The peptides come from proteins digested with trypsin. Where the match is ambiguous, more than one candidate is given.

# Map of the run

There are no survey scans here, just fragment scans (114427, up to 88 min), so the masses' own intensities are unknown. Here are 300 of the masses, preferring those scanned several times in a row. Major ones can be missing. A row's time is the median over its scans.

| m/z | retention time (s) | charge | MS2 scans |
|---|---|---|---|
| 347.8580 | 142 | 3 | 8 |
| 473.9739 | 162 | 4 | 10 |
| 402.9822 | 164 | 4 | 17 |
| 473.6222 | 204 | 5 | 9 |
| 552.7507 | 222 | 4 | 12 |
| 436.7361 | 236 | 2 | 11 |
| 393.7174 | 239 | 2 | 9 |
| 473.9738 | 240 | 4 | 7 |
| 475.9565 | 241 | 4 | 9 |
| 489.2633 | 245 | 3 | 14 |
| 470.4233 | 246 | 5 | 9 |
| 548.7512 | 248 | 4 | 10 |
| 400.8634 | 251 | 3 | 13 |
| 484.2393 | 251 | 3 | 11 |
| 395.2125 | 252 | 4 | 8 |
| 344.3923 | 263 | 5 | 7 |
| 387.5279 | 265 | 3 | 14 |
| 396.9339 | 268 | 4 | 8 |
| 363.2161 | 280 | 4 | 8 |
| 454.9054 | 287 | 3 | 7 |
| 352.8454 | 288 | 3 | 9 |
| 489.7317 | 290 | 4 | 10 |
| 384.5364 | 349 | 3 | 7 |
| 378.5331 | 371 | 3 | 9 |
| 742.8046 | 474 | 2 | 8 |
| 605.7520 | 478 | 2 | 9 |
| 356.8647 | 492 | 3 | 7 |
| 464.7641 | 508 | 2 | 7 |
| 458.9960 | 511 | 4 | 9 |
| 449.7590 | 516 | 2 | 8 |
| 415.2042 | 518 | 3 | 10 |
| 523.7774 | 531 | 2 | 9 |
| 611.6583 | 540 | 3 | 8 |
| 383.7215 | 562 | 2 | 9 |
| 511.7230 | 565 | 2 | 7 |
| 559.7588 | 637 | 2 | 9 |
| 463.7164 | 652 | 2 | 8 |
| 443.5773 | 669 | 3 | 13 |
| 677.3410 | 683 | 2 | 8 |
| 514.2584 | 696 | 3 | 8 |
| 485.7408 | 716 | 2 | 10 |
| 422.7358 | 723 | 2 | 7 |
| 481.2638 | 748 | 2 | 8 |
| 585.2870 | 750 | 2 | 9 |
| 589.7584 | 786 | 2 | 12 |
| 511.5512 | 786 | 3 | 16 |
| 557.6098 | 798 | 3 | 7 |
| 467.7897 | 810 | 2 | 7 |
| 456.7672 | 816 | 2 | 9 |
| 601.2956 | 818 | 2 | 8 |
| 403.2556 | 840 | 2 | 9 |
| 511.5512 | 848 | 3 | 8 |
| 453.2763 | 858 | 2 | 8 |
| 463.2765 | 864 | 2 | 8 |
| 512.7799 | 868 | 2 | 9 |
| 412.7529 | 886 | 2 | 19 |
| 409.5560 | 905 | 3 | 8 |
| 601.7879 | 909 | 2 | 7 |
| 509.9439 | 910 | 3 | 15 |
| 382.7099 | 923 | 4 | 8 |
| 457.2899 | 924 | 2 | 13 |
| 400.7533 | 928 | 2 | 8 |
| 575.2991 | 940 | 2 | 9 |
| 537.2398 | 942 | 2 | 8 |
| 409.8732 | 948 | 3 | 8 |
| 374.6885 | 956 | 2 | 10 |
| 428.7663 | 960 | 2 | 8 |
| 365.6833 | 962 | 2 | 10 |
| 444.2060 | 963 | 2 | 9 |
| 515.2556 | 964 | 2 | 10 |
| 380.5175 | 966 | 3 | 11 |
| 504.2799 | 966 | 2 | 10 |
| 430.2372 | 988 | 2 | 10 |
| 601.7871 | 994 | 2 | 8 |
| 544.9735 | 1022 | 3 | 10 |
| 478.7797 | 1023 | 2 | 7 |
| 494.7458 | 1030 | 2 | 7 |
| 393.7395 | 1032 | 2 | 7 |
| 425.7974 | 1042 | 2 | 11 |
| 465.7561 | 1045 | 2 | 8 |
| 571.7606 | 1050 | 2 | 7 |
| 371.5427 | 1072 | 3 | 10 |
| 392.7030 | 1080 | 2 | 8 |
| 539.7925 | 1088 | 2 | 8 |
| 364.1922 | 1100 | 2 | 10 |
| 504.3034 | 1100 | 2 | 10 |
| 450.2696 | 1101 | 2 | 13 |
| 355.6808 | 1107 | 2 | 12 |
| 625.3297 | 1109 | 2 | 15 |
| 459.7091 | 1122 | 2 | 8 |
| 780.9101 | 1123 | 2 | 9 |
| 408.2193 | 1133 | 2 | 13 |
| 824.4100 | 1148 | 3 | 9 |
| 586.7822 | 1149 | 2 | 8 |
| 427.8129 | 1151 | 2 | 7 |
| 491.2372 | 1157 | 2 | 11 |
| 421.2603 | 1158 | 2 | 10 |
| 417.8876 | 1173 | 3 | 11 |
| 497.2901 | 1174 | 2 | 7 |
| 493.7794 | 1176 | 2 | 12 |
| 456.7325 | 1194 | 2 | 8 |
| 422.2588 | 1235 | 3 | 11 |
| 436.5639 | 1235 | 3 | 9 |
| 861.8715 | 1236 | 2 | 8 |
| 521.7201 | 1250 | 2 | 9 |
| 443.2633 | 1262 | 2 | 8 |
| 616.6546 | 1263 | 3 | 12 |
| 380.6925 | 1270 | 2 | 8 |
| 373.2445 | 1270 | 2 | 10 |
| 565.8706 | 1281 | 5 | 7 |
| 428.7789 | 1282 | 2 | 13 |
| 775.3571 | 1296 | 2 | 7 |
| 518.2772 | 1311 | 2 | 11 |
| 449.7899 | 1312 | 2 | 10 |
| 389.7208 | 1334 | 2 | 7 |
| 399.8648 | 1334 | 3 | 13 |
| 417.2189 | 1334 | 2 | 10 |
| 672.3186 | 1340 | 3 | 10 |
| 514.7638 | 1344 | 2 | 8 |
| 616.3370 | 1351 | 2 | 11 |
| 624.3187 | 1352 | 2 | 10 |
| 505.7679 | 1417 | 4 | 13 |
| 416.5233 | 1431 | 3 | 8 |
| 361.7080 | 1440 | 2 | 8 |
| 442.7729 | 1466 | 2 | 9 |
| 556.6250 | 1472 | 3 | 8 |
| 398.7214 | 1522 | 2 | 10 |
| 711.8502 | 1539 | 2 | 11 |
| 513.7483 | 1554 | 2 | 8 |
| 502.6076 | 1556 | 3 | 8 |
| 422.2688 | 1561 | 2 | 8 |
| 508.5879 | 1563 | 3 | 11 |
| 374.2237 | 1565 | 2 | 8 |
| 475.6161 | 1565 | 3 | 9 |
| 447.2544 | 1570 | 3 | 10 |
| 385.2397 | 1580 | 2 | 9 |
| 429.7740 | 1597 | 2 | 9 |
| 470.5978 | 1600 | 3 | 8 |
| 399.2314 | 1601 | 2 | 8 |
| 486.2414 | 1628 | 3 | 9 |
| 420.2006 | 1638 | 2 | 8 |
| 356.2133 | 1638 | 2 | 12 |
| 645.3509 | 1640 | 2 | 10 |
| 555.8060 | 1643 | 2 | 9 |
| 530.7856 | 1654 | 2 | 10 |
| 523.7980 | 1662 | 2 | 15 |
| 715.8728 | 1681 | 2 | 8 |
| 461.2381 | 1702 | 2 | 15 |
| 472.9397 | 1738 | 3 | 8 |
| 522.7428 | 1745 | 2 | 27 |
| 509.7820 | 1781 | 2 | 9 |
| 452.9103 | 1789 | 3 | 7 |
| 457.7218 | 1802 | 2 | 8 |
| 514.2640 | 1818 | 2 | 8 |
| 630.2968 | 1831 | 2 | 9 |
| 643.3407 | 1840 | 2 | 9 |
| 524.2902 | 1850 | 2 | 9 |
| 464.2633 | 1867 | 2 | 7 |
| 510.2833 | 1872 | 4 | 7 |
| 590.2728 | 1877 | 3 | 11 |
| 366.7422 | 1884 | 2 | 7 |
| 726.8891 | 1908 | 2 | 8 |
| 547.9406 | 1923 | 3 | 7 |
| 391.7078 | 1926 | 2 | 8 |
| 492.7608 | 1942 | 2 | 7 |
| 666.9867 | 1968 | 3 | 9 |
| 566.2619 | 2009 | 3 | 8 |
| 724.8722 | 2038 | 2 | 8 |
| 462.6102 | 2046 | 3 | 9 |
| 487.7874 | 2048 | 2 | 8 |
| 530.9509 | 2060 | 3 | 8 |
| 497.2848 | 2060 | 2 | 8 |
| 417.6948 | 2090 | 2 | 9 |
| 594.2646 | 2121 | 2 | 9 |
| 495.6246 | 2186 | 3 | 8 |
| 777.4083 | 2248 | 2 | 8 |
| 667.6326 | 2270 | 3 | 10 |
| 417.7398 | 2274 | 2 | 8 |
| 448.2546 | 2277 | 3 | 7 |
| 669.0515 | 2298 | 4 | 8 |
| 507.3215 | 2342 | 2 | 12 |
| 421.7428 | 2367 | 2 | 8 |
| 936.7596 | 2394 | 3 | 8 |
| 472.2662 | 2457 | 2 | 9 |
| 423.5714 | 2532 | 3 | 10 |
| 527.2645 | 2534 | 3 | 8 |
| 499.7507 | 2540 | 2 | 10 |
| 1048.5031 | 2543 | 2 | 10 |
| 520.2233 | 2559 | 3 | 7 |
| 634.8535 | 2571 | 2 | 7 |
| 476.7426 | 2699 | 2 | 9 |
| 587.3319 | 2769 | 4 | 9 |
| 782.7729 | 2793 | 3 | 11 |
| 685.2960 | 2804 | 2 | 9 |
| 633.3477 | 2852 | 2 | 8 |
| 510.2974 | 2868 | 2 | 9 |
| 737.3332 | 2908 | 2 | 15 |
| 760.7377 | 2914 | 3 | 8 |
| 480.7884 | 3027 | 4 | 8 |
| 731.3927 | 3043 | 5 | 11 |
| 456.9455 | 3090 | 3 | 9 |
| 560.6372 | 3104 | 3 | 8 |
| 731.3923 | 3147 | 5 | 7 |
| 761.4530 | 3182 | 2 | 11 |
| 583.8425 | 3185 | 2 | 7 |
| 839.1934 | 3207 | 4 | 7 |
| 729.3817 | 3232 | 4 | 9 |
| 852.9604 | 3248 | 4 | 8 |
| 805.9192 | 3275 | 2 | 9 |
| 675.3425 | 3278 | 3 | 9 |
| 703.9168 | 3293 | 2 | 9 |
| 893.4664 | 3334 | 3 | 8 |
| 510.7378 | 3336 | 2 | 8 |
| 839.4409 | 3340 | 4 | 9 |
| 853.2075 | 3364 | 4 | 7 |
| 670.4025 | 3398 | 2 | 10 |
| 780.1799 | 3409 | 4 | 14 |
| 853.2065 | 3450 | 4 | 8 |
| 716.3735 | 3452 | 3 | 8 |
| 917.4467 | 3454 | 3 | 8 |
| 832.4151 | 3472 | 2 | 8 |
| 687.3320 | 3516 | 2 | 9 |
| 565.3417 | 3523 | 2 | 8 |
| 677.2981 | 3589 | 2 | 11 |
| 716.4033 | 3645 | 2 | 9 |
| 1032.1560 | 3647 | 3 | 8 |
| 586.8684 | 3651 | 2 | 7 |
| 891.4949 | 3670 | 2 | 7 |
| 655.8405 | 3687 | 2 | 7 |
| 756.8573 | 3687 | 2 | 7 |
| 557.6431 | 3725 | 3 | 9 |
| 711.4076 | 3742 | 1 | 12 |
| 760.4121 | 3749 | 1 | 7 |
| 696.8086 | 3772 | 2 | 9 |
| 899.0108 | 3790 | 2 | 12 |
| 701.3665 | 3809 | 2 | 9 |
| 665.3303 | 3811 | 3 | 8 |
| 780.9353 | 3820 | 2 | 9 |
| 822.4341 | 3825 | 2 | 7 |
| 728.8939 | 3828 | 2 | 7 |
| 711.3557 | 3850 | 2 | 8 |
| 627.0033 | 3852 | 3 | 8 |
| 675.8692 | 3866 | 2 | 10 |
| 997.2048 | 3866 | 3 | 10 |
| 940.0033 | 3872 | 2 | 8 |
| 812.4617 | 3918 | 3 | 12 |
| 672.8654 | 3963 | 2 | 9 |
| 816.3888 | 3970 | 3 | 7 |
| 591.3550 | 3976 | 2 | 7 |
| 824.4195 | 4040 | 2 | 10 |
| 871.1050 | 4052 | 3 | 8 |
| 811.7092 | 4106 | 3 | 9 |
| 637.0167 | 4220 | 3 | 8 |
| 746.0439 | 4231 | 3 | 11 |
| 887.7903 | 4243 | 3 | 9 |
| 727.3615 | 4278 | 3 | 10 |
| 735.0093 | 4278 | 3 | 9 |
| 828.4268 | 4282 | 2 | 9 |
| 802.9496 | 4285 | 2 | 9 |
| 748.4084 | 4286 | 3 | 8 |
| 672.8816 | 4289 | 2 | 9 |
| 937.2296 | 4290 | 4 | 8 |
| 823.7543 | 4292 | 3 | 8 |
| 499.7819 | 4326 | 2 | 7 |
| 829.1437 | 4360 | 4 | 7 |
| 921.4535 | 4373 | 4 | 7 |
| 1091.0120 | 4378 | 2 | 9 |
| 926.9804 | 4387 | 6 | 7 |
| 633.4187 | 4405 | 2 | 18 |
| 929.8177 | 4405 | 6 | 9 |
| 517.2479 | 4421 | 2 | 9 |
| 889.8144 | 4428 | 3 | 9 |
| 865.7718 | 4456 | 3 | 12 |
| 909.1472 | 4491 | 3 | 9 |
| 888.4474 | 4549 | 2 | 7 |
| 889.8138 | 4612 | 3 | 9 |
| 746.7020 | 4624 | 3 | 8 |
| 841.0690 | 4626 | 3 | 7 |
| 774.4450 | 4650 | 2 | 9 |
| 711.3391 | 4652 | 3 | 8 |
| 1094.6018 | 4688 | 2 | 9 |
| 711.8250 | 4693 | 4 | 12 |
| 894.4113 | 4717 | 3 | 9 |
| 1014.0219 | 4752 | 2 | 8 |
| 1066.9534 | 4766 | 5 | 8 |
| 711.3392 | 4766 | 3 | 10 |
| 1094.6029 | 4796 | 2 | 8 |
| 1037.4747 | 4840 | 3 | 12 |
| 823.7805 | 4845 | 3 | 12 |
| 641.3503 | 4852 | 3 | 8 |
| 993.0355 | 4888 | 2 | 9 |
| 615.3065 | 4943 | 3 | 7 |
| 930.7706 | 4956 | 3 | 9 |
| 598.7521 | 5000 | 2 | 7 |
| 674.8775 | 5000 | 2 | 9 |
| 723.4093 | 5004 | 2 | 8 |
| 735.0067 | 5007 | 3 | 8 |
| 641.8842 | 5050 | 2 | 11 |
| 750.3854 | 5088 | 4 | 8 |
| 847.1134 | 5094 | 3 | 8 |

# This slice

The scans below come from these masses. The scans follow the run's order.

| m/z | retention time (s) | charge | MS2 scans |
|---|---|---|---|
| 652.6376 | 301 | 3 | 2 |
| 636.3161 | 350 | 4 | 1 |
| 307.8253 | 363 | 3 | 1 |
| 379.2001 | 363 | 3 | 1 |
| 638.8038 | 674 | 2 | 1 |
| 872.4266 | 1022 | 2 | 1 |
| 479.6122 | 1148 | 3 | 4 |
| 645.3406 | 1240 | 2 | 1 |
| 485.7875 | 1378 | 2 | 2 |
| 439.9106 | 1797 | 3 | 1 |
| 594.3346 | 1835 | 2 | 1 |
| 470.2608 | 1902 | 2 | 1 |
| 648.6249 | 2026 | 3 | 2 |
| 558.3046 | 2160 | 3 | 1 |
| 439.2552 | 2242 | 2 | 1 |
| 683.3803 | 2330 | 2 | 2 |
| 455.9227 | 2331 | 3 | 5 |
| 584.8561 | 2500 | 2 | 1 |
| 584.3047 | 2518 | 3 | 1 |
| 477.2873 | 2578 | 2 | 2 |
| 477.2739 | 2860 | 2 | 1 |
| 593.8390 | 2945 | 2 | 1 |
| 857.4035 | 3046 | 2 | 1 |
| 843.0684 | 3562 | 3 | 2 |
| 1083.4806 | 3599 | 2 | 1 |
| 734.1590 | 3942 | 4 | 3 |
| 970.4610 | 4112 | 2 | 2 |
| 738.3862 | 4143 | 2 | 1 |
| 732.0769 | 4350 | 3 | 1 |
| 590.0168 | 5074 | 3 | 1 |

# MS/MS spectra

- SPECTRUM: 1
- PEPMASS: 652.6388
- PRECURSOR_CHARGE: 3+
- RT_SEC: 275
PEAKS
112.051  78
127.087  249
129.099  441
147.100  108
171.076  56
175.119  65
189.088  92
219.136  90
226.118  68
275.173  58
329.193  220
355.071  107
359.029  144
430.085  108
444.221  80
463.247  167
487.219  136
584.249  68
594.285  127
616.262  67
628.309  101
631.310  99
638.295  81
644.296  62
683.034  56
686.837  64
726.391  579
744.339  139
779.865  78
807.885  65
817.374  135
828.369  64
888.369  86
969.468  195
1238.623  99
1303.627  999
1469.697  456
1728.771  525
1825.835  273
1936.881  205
Peaks accounted for: 171.08 is b4-NH3 2+ | 175.12 is y1 | 226.12 is int. GAP | 329.19 is y3 | 444.22 is y4 | 487.22 is b5 | 726.39 is y7 | 888.37 is b10 | 969.47 is y10 | 1469.70 is y16
ID: GDKGEP(+15.99)GSSGVDGAPGKDGPR
Match confidence: 35%

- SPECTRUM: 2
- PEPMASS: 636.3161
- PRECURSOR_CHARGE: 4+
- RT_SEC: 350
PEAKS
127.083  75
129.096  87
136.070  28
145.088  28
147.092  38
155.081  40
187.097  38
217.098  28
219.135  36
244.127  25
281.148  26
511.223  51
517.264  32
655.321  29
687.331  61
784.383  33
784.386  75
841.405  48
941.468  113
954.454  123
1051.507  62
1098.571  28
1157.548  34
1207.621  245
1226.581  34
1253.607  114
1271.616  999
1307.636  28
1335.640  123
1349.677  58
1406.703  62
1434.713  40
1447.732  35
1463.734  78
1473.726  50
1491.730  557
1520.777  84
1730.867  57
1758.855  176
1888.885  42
Peaks accounted for: 147.09 is b3-H2O 2+ | 155.08 is b2 | 517.26 is y5 | 655.32 is b7 | 687.33 is y7 | 784.38 is y8 | 841.41 is y9 | 954.45 is y10 | 1051.51 is y11 | 1271.62 is parent 2+ | 1335.64 is b14 | 1434.71 is b15 | 1463.73 is a16 | 1473.73 is b16-H2O | 1491.73 is b16 | 1730.87 is a19 | 1758.86 is b19
ID: GPRGETGPAGRP(+15.99)GEVGPP(+15.99)GPP(+15.99)GP(+15.99)AGEK
Match confidence: 35%

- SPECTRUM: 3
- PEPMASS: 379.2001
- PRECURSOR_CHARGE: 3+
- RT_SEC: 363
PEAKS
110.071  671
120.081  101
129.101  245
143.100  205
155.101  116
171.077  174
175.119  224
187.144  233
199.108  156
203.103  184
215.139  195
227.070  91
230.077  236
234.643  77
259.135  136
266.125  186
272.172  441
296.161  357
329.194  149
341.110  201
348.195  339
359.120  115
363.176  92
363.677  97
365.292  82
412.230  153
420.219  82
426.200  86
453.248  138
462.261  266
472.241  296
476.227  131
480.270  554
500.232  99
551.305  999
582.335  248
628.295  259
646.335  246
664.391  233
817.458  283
Peaks accounted for: 110.07 is Imm-H | 175.12 is y1 | 215.14 is a2 | 272.17 is y2 | 341.11 is int. EDN-H2O | 359.12 is int. EDN | 462.26 is y4-H2O | 472.24 is b9-H2O 2+ | 480.27 is y4 | 551.31 is y5 | 664.39 is y6
ID: IEDNLAAHPR
Match confidence: 99%

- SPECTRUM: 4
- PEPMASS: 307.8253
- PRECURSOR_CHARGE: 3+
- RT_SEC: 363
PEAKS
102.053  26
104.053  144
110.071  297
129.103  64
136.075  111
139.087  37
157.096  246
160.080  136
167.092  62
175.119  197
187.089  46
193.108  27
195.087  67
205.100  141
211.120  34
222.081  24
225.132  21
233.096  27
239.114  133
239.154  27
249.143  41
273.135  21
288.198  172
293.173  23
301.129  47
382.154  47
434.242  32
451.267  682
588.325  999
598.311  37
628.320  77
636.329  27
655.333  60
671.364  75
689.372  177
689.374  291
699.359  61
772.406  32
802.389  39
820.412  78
Peaks accounted for: 104.05 is Imm-M | 110.07 is Imm-H | 136.08 is Imm-Y | 175.12 is y1 | 205.10 is a2 | 211.12 is int. TH-CO | 233.10 is b2 | 239.11 is int. TH | 273.14 is int. HY-CO | 301.13 is int. HY | 434.24 is y3-NH3 | 451.27 is y3 | 588.33 is y4 | 671.36 is y5-H2O | 689.37 is y5 | 820.41 is y6
ID: TMTHYLR
Match confidence: 99%

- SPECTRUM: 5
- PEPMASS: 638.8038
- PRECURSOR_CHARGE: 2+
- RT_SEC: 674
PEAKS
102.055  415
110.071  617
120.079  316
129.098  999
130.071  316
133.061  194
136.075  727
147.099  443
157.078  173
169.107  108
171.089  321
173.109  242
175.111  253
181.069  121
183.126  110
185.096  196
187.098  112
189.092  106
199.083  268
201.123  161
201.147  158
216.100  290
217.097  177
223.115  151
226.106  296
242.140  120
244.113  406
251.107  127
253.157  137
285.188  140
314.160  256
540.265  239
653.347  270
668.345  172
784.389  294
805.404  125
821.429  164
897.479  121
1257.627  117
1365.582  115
Peaks accounted for: 102.06 is Imm-E | 110.07 is Imm-H | 136.08 is Imm-Y | 251.11 is b2 | 540.27 is y5 | 653.35 is y6 | 784.39 is y7 | 897.48 is y8
ID: YSELMLGGHNR
Match confidence: 75%

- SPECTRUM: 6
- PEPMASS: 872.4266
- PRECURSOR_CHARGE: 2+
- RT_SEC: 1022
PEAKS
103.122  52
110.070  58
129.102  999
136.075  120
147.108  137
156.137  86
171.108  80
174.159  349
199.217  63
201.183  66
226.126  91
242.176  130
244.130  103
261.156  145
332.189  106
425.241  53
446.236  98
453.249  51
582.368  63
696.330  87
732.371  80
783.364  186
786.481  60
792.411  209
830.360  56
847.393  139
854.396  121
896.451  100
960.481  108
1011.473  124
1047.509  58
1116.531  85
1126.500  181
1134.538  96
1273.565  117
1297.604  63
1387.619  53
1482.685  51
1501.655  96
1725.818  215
Peaks accounted for: 129.10 is y1-H2O | 136.08 is Imm-Y | 244.13 is y2-NH3 | 261.16 is y2 | 332.19 is y3 | 446.24 is y4 | 453.25 is b4-NH3 | 696.33 is y6 | 732.37 is b6 | 783.36 is y7 | 830.36 is b7-NH3 | 847.39 is b7 | 896.45 is y8 | 960.48 is b8 | 1011.47 is y9 | 1047.51 is b9 | 1116.53 is b10-H2O | 1126.50 is y10 | 1134.54 is b10 | 1273.57 is y11 | 1297.60 is b11 | 1387.62 is y12 | 1482.69 is b13 | 1501.66 is y13
ID: KLNNFDDISSYNANK selected as M+1
Match confidence: 99%

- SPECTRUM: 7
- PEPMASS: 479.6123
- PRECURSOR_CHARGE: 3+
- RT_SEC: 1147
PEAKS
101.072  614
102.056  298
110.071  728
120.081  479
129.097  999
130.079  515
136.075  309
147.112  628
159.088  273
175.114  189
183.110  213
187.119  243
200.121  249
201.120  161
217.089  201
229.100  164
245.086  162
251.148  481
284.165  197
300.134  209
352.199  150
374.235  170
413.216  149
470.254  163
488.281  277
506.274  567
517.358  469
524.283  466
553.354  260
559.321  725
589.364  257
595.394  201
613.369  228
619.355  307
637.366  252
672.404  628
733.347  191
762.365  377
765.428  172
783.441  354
Peaks accounted for: 101.07 is Imm-Q | 110.07 is Imm-H | 147.11 is y1 | 251.15 is b2 | 352.20 is b3 | 374.24 is y3 | 413.22 is int. LANN | 488.28 is y4 | 506.27 is b5-H2O | 524.28 is b5 | 559.32 is y5 | 619.36 is b6-H2O | 637.37 is b6 | 672.40 is y6 | 765.43 is b7 | 783.44 is y7-NH3
ID: LHTATLQLANNIK
Match confidence: 99%

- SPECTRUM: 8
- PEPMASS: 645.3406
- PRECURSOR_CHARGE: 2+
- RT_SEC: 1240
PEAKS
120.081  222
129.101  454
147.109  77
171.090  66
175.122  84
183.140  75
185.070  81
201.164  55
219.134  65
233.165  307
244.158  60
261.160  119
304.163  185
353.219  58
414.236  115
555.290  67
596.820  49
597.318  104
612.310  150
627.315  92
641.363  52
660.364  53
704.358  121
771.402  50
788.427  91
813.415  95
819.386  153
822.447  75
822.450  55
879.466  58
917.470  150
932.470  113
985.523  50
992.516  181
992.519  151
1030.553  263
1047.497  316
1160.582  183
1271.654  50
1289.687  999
Peaks accounted for: 175.12 is y1 | 304.16 is y2 | 704.36 is y6 | 819.39 is y7 | 932.47 is y8 | 985.52 is b9 | 1047.50 is y9 | 1160.58 is y10
ID: KLDIDLATDER selected as M+1
Match confidence: 99%

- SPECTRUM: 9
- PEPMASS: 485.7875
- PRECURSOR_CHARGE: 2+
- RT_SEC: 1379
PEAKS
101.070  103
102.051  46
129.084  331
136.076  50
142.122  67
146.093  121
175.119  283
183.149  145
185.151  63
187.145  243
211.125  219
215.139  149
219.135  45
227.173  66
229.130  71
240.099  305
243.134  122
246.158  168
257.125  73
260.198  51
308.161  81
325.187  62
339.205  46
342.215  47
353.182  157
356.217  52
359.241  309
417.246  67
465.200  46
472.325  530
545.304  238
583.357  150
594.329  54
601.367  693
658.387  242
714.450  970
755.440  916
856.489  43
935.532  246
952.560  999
Peaks accounted for: 101.07 is a1 | 175.12 is y1 | 215.14 is int. LE-CO | 227.17 is int. IL | 229.13 is a2 | 240.10 is b2-NH3 | 243.13 is int. LE | 246.16 is y2 | 257.13 is b2 | 342.22 is a3 | 353.18 is b3-NH3 | 356.22 is int. LEI | 359.24 is y3 | 472.33 is y4 | 583.36 is y5-H2O | 594.33 is b5-H2O | 601.37 is y5 | 714.45 is y6
ID: QQLEILAR
Match confidence: 99%

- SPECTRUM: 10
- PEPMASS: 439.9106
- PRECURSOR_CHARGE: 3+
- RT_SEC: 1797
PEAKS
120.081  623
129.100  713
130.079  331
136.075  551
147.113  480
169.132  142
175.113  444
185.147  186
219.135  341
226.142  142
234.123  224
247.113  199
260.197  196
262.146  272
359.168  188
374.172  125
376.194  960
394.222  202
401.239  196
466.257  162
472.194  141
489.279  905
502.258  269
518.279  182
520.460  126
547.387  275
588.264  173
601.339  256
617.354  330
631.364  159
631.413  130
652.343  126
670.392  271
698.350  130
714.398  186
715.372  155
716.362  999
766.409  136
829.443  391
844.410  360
Peaks accounted for: 120.08 is Imm-F | 262.15 is y2 | 359.17 is y3-NH3 | 374.17 is int. PEF | 376.19 is y3 | 489.28 is y4 | 502.26 is b4 | 588.26 is int. PEFVD | 601.34 is b5 | 698.35 is b6-H2O | 716.36 is b6 | 829.44 is b7
ID: KPEFVDIINSR
Match confidence: 99%

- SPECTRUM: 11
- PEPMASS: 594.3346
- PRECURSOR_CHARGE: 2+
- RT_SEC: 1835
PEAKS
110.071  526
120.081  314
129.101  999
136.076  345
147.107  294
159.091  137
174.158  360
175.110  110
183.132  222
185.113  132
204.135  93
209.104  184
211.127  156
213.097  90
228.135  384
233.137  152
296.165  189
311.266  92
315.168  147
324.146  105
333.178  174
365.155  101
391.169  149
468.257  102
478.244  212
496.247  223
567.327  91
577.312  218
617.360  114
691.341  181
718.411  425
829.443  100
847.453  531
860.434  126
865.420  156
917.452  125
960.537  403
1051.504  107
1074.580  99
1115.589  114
Peaks accounted for: 228.14 is b2 | 617.36 is y5 | 718.41 is y6 | 829.44 is y7-H2O | 847.45 is y7 | 960.54 is y8 | 1074.58 is y9
ID: LNIETTVIER
Match confidence: 99%

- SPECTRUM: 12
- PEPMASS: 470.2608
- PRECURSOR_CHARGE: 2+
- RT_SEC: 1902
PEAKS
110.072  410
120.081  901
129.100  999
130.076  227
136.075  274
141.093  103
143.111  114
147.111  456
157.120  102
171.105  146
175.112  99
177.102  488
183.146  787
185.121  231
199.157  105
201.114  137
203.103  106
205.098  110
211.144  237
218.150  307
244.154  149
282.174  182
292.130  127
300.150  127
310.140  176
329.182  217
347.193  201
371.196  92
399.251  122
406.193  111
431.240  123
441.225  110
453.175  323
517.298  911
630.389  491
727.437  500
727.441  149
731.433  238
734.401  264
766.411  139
Peaks accounted for: 147.11 is y1 | 218.15 is y2 | 292.13 is b3-H2O | 310.14 is b3 | 329.18 is y3-H2O | 347.19 is y3 | 371.20 is int. GIEA | 406.19 is b4-NH3 | 517.30 is y5 | 630.39 is y6 | 727.44 is y7
ID: (-17.03)-QTPLGIEAK
Match confidence: 99%

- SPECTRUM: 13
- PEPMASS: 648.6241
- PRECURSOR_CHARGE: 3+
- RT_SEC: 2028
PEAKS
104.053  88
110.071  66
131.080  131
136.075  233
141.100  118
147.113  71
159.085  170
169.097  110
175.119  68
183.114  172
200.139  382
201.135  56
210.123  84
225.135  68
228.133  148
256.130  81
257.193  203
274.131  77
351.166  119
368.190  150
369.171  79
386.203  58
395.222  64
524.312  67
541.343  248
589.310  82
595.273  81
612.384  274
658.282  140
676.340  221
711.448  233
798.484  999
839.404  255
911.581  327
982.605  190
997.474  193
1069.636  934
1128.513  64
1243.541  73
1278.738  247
Peaks accounted for: 104.05 is Imm-M | 110.07 is Imm-H | 131.08 is a2 | 136.08 is Imm-Y | 147.11 is y1 | 228.13 is a3 | 256.13 is b3 | 589.31 is y5 | 658.28 is int. PASWTD | 676.34 is y6 | 839.40 is y7 | 997.47 is y9 | 1128.51 is y10 | 1243.54 is y11
ID: GTPASWTDMSAYSGHTFK
Match confidence: 99%

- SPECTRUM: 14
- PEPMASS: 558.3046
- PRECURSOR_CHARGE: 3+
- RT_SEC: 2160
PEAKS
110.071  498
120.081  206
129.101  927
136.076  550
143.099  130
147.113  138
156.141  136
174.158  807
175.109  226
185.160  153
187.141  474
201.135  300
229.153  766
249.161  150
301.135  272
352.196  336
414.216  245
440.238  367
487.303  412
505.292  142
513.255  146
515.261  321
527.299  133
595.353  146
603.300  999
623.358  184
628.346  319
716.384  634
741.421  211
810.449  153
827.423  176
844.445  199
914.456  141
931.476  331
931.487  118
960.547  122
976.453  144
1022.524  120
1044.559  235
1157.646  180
Peaks accounted for: 110.07 is Imm-H | 136.08 is Imm-Y | 187.14 is a2 | 352.20 is b3 | 414.22 is y6-NH3 2+ | 440.24 is y3 | 515.26 is b4 | 527.30 is int. IHYI | 603.30 is y4 | 628.35 is b5 | 716.38 is y5 | 810.45 is b7-H2O | 827.42 is y6-NH3 | 844.45 is y6 | 914.46 is y7-NH3 | 931.48 is y7 | 1044.56 is y8 | 1157.65 is y9
ID: TIHYILSQLYQHR selected as M+1
Match confidence: 99%

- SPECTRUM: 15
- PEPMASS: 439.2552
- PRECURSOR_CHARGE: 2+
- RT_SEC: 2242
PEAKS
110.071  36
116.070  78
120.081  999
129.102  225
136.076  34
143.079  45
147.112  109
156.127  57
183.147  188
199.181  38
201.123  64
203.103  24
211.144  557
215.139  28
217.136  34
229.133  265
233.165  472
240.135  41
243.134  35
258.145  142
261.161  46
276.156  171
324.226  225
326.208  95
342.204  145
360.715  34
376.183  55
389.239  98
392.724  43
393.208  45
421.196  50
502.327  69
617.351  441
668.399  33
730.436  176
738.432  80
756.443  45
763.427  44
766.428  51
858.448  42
Peaks accounted for: 120.08 is Imm-F | 129.10 is y1-H2O | 147.11 is y1 | 215.14 is int. IE-CO | 233.17 is a2 | 243.13 is int. IE | 258.15 is y2-H2O | 261.16 is b2 | 276.16 is y2 | 342.20 is int. IDL | 376.18 is b3 | 389.24 is y3 | 502.33 is y4 | 617.35 is y5 | 730.44 is y6
ID: FIDLIEK
Match confidence: 99%

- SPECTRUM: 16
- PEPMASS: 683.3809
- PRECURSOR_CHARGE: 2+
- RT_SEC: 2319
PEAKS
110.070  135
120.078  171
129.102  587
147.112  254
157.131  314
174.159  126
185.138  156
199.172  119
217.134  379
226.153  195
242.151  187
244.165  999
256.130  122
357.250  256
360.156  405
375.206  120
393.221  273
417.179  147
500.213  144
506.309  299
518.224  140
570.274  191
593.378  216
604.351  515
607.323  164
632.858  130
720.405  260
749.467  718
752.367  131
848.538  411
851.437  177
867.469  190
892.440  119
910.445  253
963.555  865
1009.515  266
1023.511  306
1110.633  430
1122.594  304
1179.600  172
Peaks accounted for: 110.07 is Imm-H | 120.08 is Imm-F | 129.10 is y1-H2O | 147.11 is y1 | 226.15 is y2-H2O | 244.17 is y2 | 256.13 is b3 | 357.25 is y3 | 360.16 is int. PFD | 417.18 is int. GPFD | 500.21 is b5-H2O | 518.22 is b5 | 593.38 is y5 | 604.35 is y11 2+ | 632.86 is y12 2+ | 749.47 is y7 | 848.54 is y8 | 892.44 is b9-H2O | 910.45 is b9 | 963.56 is y9 | 1009.52 is b10 | 1110.63 is y10 | 1122.59 is b11
ID: TGPFDVGVHVLPK
Match confidence: 99%

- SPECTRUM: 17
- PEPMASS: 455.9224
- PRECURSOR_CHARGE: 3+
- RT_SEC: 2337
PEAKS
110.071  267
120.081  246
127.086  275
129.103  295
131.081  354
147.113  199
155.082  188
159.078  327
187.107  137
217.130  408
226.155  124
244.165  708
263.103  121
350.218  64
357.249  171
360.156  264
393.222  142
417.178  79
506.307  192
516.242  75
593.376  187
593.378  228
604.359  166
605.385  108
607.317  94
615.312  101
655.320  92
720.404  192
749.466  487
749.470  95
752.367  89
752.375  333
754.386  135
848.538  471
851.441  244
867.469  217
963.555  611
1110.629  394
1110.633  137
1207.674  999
The same neutral mass as scan 16, at another charge and at about the same time. Shared peaks include scan 16's y1, y2, y3, y5, y7, y8, y9 and y10.
Peaks accounted for: 110.07 is Imm-H | 120.08 is Imm-F | 127.09 is int. GP-CO | 129.10 is y1-H2O | 131.08 is a2 | 147.11 is y1 | 155.08 is int. GP | 159.08 is b2 | 226.16 is y2-H2O | 244.17 is y2 | 263.10 is int. FD | 350.22 is int. HVL | 357.25 is y3 | 360.16 is int. PFD | 393.22 is int. VGVH | 417.18 is int. GPFD | 516.24 is int. PFDVG | 593.38 is y5 | 615.31 is int. PFDVGV | 749.47 is y7 | 848.54 is y8 | 963.56 is y9 | 1110.63 is y10 | 1207.67 is y11
ID: TGPFDVGVHVLPK
Match confidence: 99%

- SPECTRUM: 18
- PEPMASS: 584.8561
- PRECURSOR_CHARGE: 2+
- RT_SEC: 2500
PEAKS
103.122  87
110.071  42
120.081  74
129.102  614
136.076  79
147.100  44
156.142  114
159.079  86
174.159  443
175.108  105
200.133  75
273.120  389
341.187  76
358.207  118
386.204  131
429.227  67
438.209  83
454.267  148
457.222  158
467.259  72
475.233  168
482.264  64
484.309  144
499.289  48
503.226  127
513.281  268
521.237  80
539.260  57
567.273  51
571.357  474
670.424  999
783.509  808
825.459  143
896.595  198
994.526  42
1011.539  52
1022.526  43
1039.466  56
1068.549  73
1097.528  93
Peaks accounted for: 159.08 is b2 | 273.12 is b3 | 358.21 is a4 | 386.20 is b4 | 482.26 is b5-NH3 | 499.29 is b5 | 571.36 is y5 | 670.42 is y6 | 783.51 is y7 | 896.60 is y8
ID: TGNLLVSPVLR
Match confidence: 99%

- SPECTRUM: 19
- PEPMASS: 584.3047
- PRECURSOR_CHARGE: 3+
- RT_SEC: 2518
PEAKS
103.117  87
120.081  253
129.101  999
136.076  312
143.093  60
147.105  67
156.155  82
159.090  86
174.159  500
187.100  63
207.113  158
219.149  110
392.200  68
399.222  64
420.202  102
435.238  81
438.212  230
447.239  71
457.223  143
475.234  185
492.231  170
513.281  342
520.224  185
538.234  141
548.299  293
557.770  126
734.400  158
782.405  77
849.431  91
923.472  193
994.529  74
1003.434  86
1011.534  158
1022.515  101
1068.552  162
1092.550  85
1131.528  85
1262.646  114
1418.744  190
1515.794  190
Peaks accounted for: 136.08 is Imm-Y | 159.09 is Imm-W | 207.11 is a2 | 734.40 is y5 | 849.43 is y6 | 1092.55 is y8 | 1262.65 is y10 | 1418.74 is y12 | 1515.79 is y13
ID: YAPGVGIDKDWPLYR selected as M+1
Match confidence: 85%

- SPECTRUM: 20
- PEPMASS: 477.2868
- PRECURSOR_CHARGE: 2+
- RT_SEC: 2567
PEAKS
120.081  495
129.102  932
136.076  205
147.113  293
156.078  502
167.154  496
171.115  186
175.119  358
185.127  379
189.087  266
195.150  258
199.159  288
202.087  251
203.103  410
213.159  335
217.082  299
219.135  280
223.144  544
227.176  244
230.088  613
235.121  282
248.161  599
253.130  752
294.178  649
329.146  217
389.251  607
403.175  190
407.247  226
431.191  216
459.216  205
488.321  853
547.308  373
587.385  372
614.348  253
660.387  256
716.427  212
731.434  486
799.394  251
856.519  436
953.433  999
Peaks accounted for: nothing assigned
ID: no peptide assigned

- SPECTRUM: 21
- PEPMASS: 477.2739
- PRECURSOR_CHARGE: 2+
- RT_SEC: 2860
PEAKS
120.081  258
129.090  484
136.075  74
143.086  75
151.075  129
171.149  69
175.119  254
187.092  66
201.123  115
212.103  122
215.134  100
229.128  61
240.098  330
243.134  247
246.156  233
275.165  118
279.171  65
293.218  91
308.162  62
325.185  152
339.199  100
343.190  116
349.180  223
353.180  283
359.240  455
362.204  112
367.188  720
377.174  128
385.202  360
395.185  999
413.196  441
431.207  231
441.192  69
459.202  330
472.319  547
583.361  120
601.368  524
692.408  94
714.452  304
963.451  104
Compared with scan 9, this peptide measures about 17.03 Da lighter. Shared peaks include scan 9's y1, y2, y3, y4, y5 and y6. Shifted by that mass: that scan's b2 to 240.10.
Peaks accounted for: 175.12 is y1 | 212.10 is a2 | 229.13 is y2-NH3 | 240.10 is b2 | 246.16 is y2 | 325.19 is a3 | 353.18 is b3 | 359.24 is y3 | 472.32 is y4 | 583.36 is y5-H2O | 601.37 is y5 | 714.45 is y6
ID: (-17.03)-QQLEILAR
Match confidence: 99%

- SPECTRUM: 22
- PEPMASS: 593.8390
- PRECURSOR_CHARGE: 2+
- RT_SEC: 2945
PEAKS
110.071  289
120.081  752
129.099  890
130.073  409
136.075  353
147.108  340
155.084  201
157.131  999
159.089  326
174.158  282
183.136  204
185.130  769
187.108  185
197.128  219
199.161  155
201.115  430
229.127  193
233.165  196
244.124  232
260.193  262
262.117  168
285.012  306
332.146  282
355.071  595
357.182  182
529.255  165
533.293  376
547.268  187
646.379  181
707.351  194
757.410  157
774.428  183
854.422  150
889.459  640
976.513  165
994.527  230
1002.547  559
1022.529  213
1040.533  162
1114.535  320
Peaks accounted for: 157.13 is a2 | 185.13 is b2 | 260.19 is y2 | 533.29 is y5 | 646.38 is y6 | 757.41 is y7-NH3 | 774.43 is y7 | 889.46 is y8 | 1002.55 is y9
ID: AILDQITGDLK
Match confidence: 99%

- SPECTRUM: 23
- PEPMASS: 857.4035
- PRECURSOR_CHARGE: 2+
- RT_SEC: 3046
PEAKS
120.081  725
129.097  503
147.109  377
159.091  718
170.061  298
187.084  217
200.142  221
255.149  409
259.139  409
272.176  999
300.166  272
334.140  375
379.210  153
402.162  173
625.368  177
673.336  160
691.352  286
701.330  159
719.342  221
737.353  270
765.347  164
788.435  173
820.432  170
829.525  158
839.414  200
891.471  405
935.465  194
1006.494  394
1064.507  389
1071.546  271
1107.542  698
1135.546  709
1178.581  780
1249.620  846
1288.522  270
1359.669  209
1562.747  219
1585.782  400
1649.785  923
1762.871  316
Peaks accounted for: 120.08 is Imm-F | 334.14 is b3 | 379.21 is y3 | 820.43 is y7 | 891.47 is y8 | 1006.49 is y9 | 1107.54 is y10 | 1178.58 is y11 | 1249.62 is y12
ID: ADFMAATDAQALEGFR
Match confidence: 90%

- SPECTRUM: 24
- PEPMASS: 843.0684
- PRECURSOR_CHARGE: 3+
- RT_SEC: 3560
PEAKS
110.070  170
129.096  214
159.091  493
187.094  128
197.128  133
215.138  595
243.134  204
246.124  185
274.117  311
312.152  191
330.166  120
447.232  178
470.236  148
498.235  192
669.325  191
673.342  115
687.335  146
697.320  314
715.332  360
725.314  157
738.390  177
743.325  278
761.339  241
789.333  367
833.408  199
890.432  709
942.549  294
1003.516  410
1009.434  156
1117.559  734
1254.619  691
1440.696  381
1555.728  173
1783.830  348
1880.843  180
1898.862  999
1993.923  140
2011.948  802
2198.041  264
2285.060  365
Peaks accounted for: 110.07 is Imm-H | 159.09 is Imm-W | 187.09 is y3-NH3 2+ | 215.14 is a2 | 243.13 is b2 | 246.12 is int. SW-CO | 274.12 is int. SW | 312.15 is b3-H2O | 330.17 is b3 | 447.23 is y4 | 498.24 is b4-H2O | 833.41 is y8 | 890.43 is y9 | 1003.52 is y10 | 1117.56 is y11 | 1254.62 is y12 | 1440.70 is y13 | 1555.73 is y14 | 1783.83 is y16 | 1880.84 is y17-H2O | 1898.86 is y17 | 1993.92 is y18-H2O | 2011.95 is y18 | 2198.04 is y19 | 2285.06 is y20
ID: ELSWIDVEDWHNLGGSEIGTNR
Match confidence: 99%

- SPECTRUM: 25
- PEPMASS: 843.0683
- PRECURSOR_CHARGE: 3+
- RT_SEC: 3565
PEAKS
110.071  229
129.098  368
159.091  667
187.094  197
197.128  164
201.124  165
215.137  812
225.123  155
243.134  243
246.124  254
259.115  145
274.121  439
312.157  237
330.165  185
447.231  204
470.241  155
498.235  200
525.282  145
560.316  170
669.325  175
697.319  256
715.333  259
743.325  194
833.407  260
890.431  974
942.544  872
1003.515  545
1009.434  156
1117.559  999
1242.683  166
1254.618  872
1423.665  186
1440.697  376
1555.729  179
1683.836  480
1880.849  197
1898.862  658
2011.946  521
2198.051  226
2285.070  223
Same precursor as scan 24 and at about the same time. Shared peaks include that scan's y10, y11, y12, y13, y14, y17, y18 and y20.
Peaks accounted for: 110.07 is Imm-H | 159.09 is Imm-W | 187.09 is y3-NH3 2+ | 201.12 is int. LS | 215.14 is a2 | 225.12 is b2-H2O | 243.13 is b2 | 246.12 is int. SW-CO | 274.12 is int. SW | 312.16 is b3-H2O | 330.17 is b3 | 447.23 is y4 | 498.24 is b4-H2O | 560.32 is y5 | 833.41 is y8 | 890.43 is y9 | 1003.52 is y10 | 1117.56 is y11 | 1254.62 is y12 | 1423.67 is y13-NH3 | 1440.70 is y13 | 1555.73 is y14 | 1880.85 is y17-H2O | 1898.86 is y17 | 2011.95 is y18 | 2285.07 is y20
ID: ELSWIDVEDWHNLGGSEIGTNR
Match confidence: 99%

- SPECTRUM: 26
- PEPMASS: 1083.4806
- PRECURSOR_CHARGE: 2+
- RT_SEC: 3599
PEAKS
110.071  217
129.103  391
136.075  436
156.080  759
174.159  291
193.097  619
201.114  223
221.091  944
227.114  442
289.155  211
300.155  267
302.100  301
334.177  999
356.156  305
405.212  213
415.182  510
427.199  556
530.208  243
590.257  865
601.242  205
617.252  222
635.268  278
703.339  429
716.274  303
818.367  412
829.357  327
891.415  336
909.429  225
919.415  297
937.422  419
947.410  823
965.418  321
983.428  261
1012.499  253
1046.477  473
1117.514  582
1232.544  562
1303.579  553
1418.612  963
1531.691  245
Peaks accounted for: nothing assigned
ID: no confident match

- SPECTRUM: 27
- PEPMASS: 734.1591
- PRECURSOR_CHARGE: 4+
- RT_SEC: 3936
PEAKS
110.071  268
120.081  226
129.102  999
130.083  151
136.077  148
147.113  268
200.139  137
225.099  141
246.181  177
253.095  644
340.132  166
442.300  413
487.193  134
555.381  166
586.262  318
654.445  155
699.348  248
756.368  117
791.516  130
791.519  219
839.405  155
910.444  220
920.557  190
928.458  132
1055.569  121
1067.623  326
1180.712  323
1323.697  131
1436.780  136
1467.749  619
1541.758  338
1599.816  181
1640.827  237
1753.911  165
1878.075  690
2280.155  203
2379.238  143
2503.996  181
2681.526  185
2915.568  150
Peaks accounted for: 110.07 is Imm-H | 120.08 is Imm-F | 129.10 is y1-H2O | 147.11 is y1 | 200.14 is int. AK | 225.10 is a2 | 246.18 is y2 | 253.10 is b2 | 442.30 is y4 | 487.19 is b4 | 555.38 is y5 | 586.26 is b5 | 699.35 is b6 | 756.37 is b7 | 791.52 is y7 | 839.41 is b8-H2O | 910.44 is b9-H2O | 920.56 is y8 | 928.46 is b9 | 1067.62 is y9 | 1180.71 is y10 | 1541.76 is b15 | 1640.83 is b16 | 1753.91 is b17 | 1878.08 is y17 | 2280.16 is b21 | 2379.24 is b22 | 2681.53 is y25
ID: DHSFVLGTAKPSVSDVLLFEHVLPVVK
Match confidence: 99%

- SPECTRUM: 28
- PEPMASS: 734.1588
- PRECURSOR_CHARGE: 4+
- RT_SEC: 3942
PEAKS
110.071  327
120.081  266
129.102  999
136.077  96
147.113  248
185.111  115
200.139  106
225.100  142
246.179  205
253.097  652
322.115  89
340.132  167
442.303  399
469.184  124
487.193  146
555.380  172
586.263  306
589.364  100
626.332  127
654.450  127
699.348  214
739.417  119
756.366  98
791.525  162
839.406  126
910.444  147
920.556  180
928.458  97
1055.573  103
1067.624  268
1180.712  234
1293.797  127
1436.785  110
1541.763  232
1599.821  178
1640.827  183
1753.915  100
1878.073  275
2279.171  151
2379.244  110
Same precursor as scan 27 and at about the same time. The peaks in common include that scan's y2, y4, y5, y7, y8, y9, y10 and y17.
Peaks accounted for: 110.07 is Imm-H | 120.08 is Imm-F | 129.10 is y1-H2O | 147.11 is y1 | 200.14 is int. AK | 225.10 is a2 | 246.18 is y2 | 253.10 is b2 | 322.12 is b3-H2O | 442.30 is y4 | 469.18 is b4-H2O | 487.19 is b4 | 555.38 is y5 | 586.26 is b5 | 654.45 is y6 | 699.35 is b6 | 756.37 is b7 | 791.53 is y7 | 839.41 is b8-H2O | 910.44 is b9-H2O | 920.56 is y8 | 928.46 is b9 | 1067.62 is y9 | 1180.71 is y10 | 1293.80 is y11 | 1541.76 is b15 | 1640.83 is b16 | 1753.92 is b17 | 1878.07 is y17 | 2379.24 is b22
ID: DHSFVLGTAKPSVSDVLLFEHVLPVVK
Match confidence: 99%

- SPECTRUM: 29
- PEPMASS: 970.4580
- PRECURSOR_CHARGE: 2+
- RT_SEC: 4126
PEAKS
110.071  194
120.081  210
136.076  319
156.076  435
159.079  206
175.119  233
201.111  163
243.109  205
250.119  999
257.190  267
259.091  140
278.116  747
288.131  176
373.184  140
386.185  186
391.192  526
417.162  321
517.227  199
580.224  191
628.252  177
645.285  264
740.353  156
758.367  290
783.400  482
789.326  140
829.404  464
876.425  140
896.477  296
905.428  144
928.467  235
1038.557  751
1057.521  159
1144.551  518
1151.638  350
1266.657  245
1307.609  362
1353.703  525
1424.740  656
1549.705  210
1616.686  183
Peaks accounted for: 110.07 is Imm-H | 136.08 is Imm-Y | 156.08 is y1 | 243.11 is int. NQ | 250.12 is a2 | 278.12 is b2 | 373.18 is b3-H2O | 386.19 is y3 | 391.19 is b3 | 517.23 is y4 | 628.25 is y5-NH3 | 645.29 is y5 | 758.37 is y6 | 829.40 is y7 | 928.47 is y8 | 1057.52 is y9 | 1144.55 is y10 | 1307.61 is y11 | 1549.71 is y13
ID: NYINQYSEVAIQMVMH
Match confidence: 99%

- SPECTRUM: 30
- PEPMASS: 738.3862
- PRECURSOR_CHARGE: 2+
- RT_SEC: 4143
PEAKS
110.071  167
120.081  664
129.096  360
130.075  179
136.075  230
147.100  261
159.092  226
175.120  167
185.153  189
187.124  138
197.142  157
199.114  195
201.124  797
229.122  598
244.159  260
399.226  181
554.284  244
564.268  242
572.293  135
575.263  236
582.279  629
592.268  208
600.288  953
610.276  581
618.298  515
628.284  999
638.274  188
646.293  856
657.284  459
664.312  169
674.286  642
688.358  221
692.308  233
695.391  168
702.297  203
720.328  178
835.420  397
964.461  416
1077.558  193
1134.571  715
Peaks accounted for: 120.08 is Imm-F | 201.12 is a2 | 229.12 is b2 | 399.23 is b4 | 575.26 is y5 | 688.36 is y6 | 835.42 is y7 | 964.46 is y8 | 1077.56 is y9 | 1134.57 is y10
ID: DLLGLEFISDEPK
Match confidence: 99%

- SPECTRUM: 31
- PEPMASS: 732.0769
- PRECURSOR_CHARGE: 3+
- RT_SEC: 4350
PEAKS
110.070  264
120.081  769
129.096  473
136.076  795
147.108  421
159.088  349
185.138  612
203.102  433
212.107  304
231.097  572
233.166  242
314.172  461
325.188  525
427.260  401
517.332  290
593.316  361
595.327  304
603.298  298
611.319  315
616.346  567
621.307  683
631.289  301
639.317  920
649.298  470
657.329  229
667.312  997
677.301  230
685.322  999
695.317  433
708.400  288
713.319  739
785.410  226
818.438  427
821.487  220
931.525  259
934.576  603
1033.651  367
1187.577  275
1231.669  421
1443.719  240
Peaks accounted for: 314.17 is b3 | 427.26 is b4 | 616.35 is y5 | 657.33 is y12-NH3 2+ | 818.44 is y7 | 931.53 is y8
ID: LAELIPNLVN(+0.98)GQLTTPVSWK
Match confidence: 65%
Other contenders: LAELIPN(+0.98)LVNGQLTTPVSWK (confidence 15%)

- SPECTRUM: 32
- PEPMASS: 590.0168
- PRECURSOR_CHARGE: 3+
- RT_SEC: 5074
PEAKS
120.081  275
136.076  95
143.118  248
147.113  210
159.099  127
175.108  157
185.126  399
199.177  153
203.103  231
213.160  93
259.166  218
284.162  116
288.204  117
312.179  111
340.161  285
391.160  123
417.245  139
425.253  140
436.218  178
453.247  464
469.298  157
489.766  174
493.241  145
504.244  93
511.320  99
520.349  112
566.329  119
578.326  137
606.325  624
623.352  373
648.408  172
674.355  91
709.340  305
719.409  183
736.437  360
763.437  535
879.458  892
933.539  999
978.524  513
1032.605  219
Peaks accounted for: 120.08 is Imm-F | 147.11 is y1 | 213.16 is int. LV | 340.16 is b4 | 391.16 is int. DQF | 425.25 is a5 | 436.22 is b5-NH3 | 453.25 is b5 | 504.24 is int. IDQF | 520.35 is y4 | 566.33 is b6 | 606.33 is b7-NH3 | 623.35 is b7 | 648.41 is y5 | 719.41 is b8-NH3 | 736.44 is b8 | 763.44 is y6 | 933.54 is y8 | 1032.61 is y9
ID: PAGNIIGLVGIDQFLLK
Match confidence: 99%

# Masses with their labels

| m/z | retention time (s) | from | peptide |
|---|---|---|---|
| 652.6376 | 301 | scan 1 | GDKGEP(+15.99)GSSGVDGAPGKDGPR (only a guess) |
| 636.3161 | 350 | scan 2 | GPRGETGPAGRP(+15.99)GEVGPP(+15.99)GPP(+15.99)GP(+15.99)AGEK (only a guess) |
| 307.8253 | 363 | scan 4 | TMTHYLR |
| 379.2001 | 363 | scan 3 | IEDNLAAHPR |
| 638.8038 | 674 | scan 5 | YSELMLGGHNR (uncertain) |
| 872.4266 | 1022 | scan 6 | KLNNFDDISSYNANK selected as M+1 |
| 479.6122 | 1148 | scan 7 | LHTATLQLANNIK |
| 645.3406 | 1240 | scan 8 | KLDIDLATDER selected as M+1 |
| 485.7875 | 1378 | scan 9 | QQLEILAR |
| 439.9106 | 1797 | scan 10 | KPEFVDIINSR |
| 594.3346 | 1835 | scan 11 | LNIETTVIER |
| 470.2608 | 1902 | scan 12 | (-17.03)-QTPLGIEAK |
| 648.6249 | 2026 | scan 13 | GTPASWTDMSAYSGHTFK |
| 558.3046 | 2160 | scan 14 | TIHYILSQLYQHR selected as M+1 |
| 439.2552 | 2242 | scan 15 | FIDLIEK |
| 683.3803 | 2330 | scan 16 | TGPFDVGVHVLPK |
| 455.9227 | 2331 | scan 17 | TGPFDVGVHVLPK |
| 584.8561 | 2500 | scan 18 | TGNLLVSPVLR |
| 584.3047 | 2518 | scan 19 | YAPGVGIDKDWPLYR selected as M+1 |
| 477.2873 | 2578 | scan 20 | unknown |
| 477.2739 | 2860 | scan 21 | (-17.03)-QQLEILAR |
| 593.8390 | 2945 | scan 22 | AILDQITGDLK |
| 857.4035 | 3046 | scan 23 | ADFMAATDAQALEGFR |
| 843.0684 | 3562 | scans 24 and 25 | ELSWIDVEDWHNLGGSEIGTNR |
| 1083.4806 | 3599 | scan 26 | unknown |
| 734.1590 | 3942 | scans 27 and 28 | DHSFVLGTAKPSVSDVLLFEHVLPVVK |
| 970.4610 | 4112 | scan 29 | NYINQYSEVAIQMVMH |
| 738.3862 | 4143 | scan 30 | DLLGLEFISDEPK |
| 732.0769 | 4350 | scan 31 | LAELIPNLVN(+0.98)GQLTTPVSWK (uncertain) |
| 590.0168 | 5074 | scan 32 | PAGNIIGLVGIDQFLLK |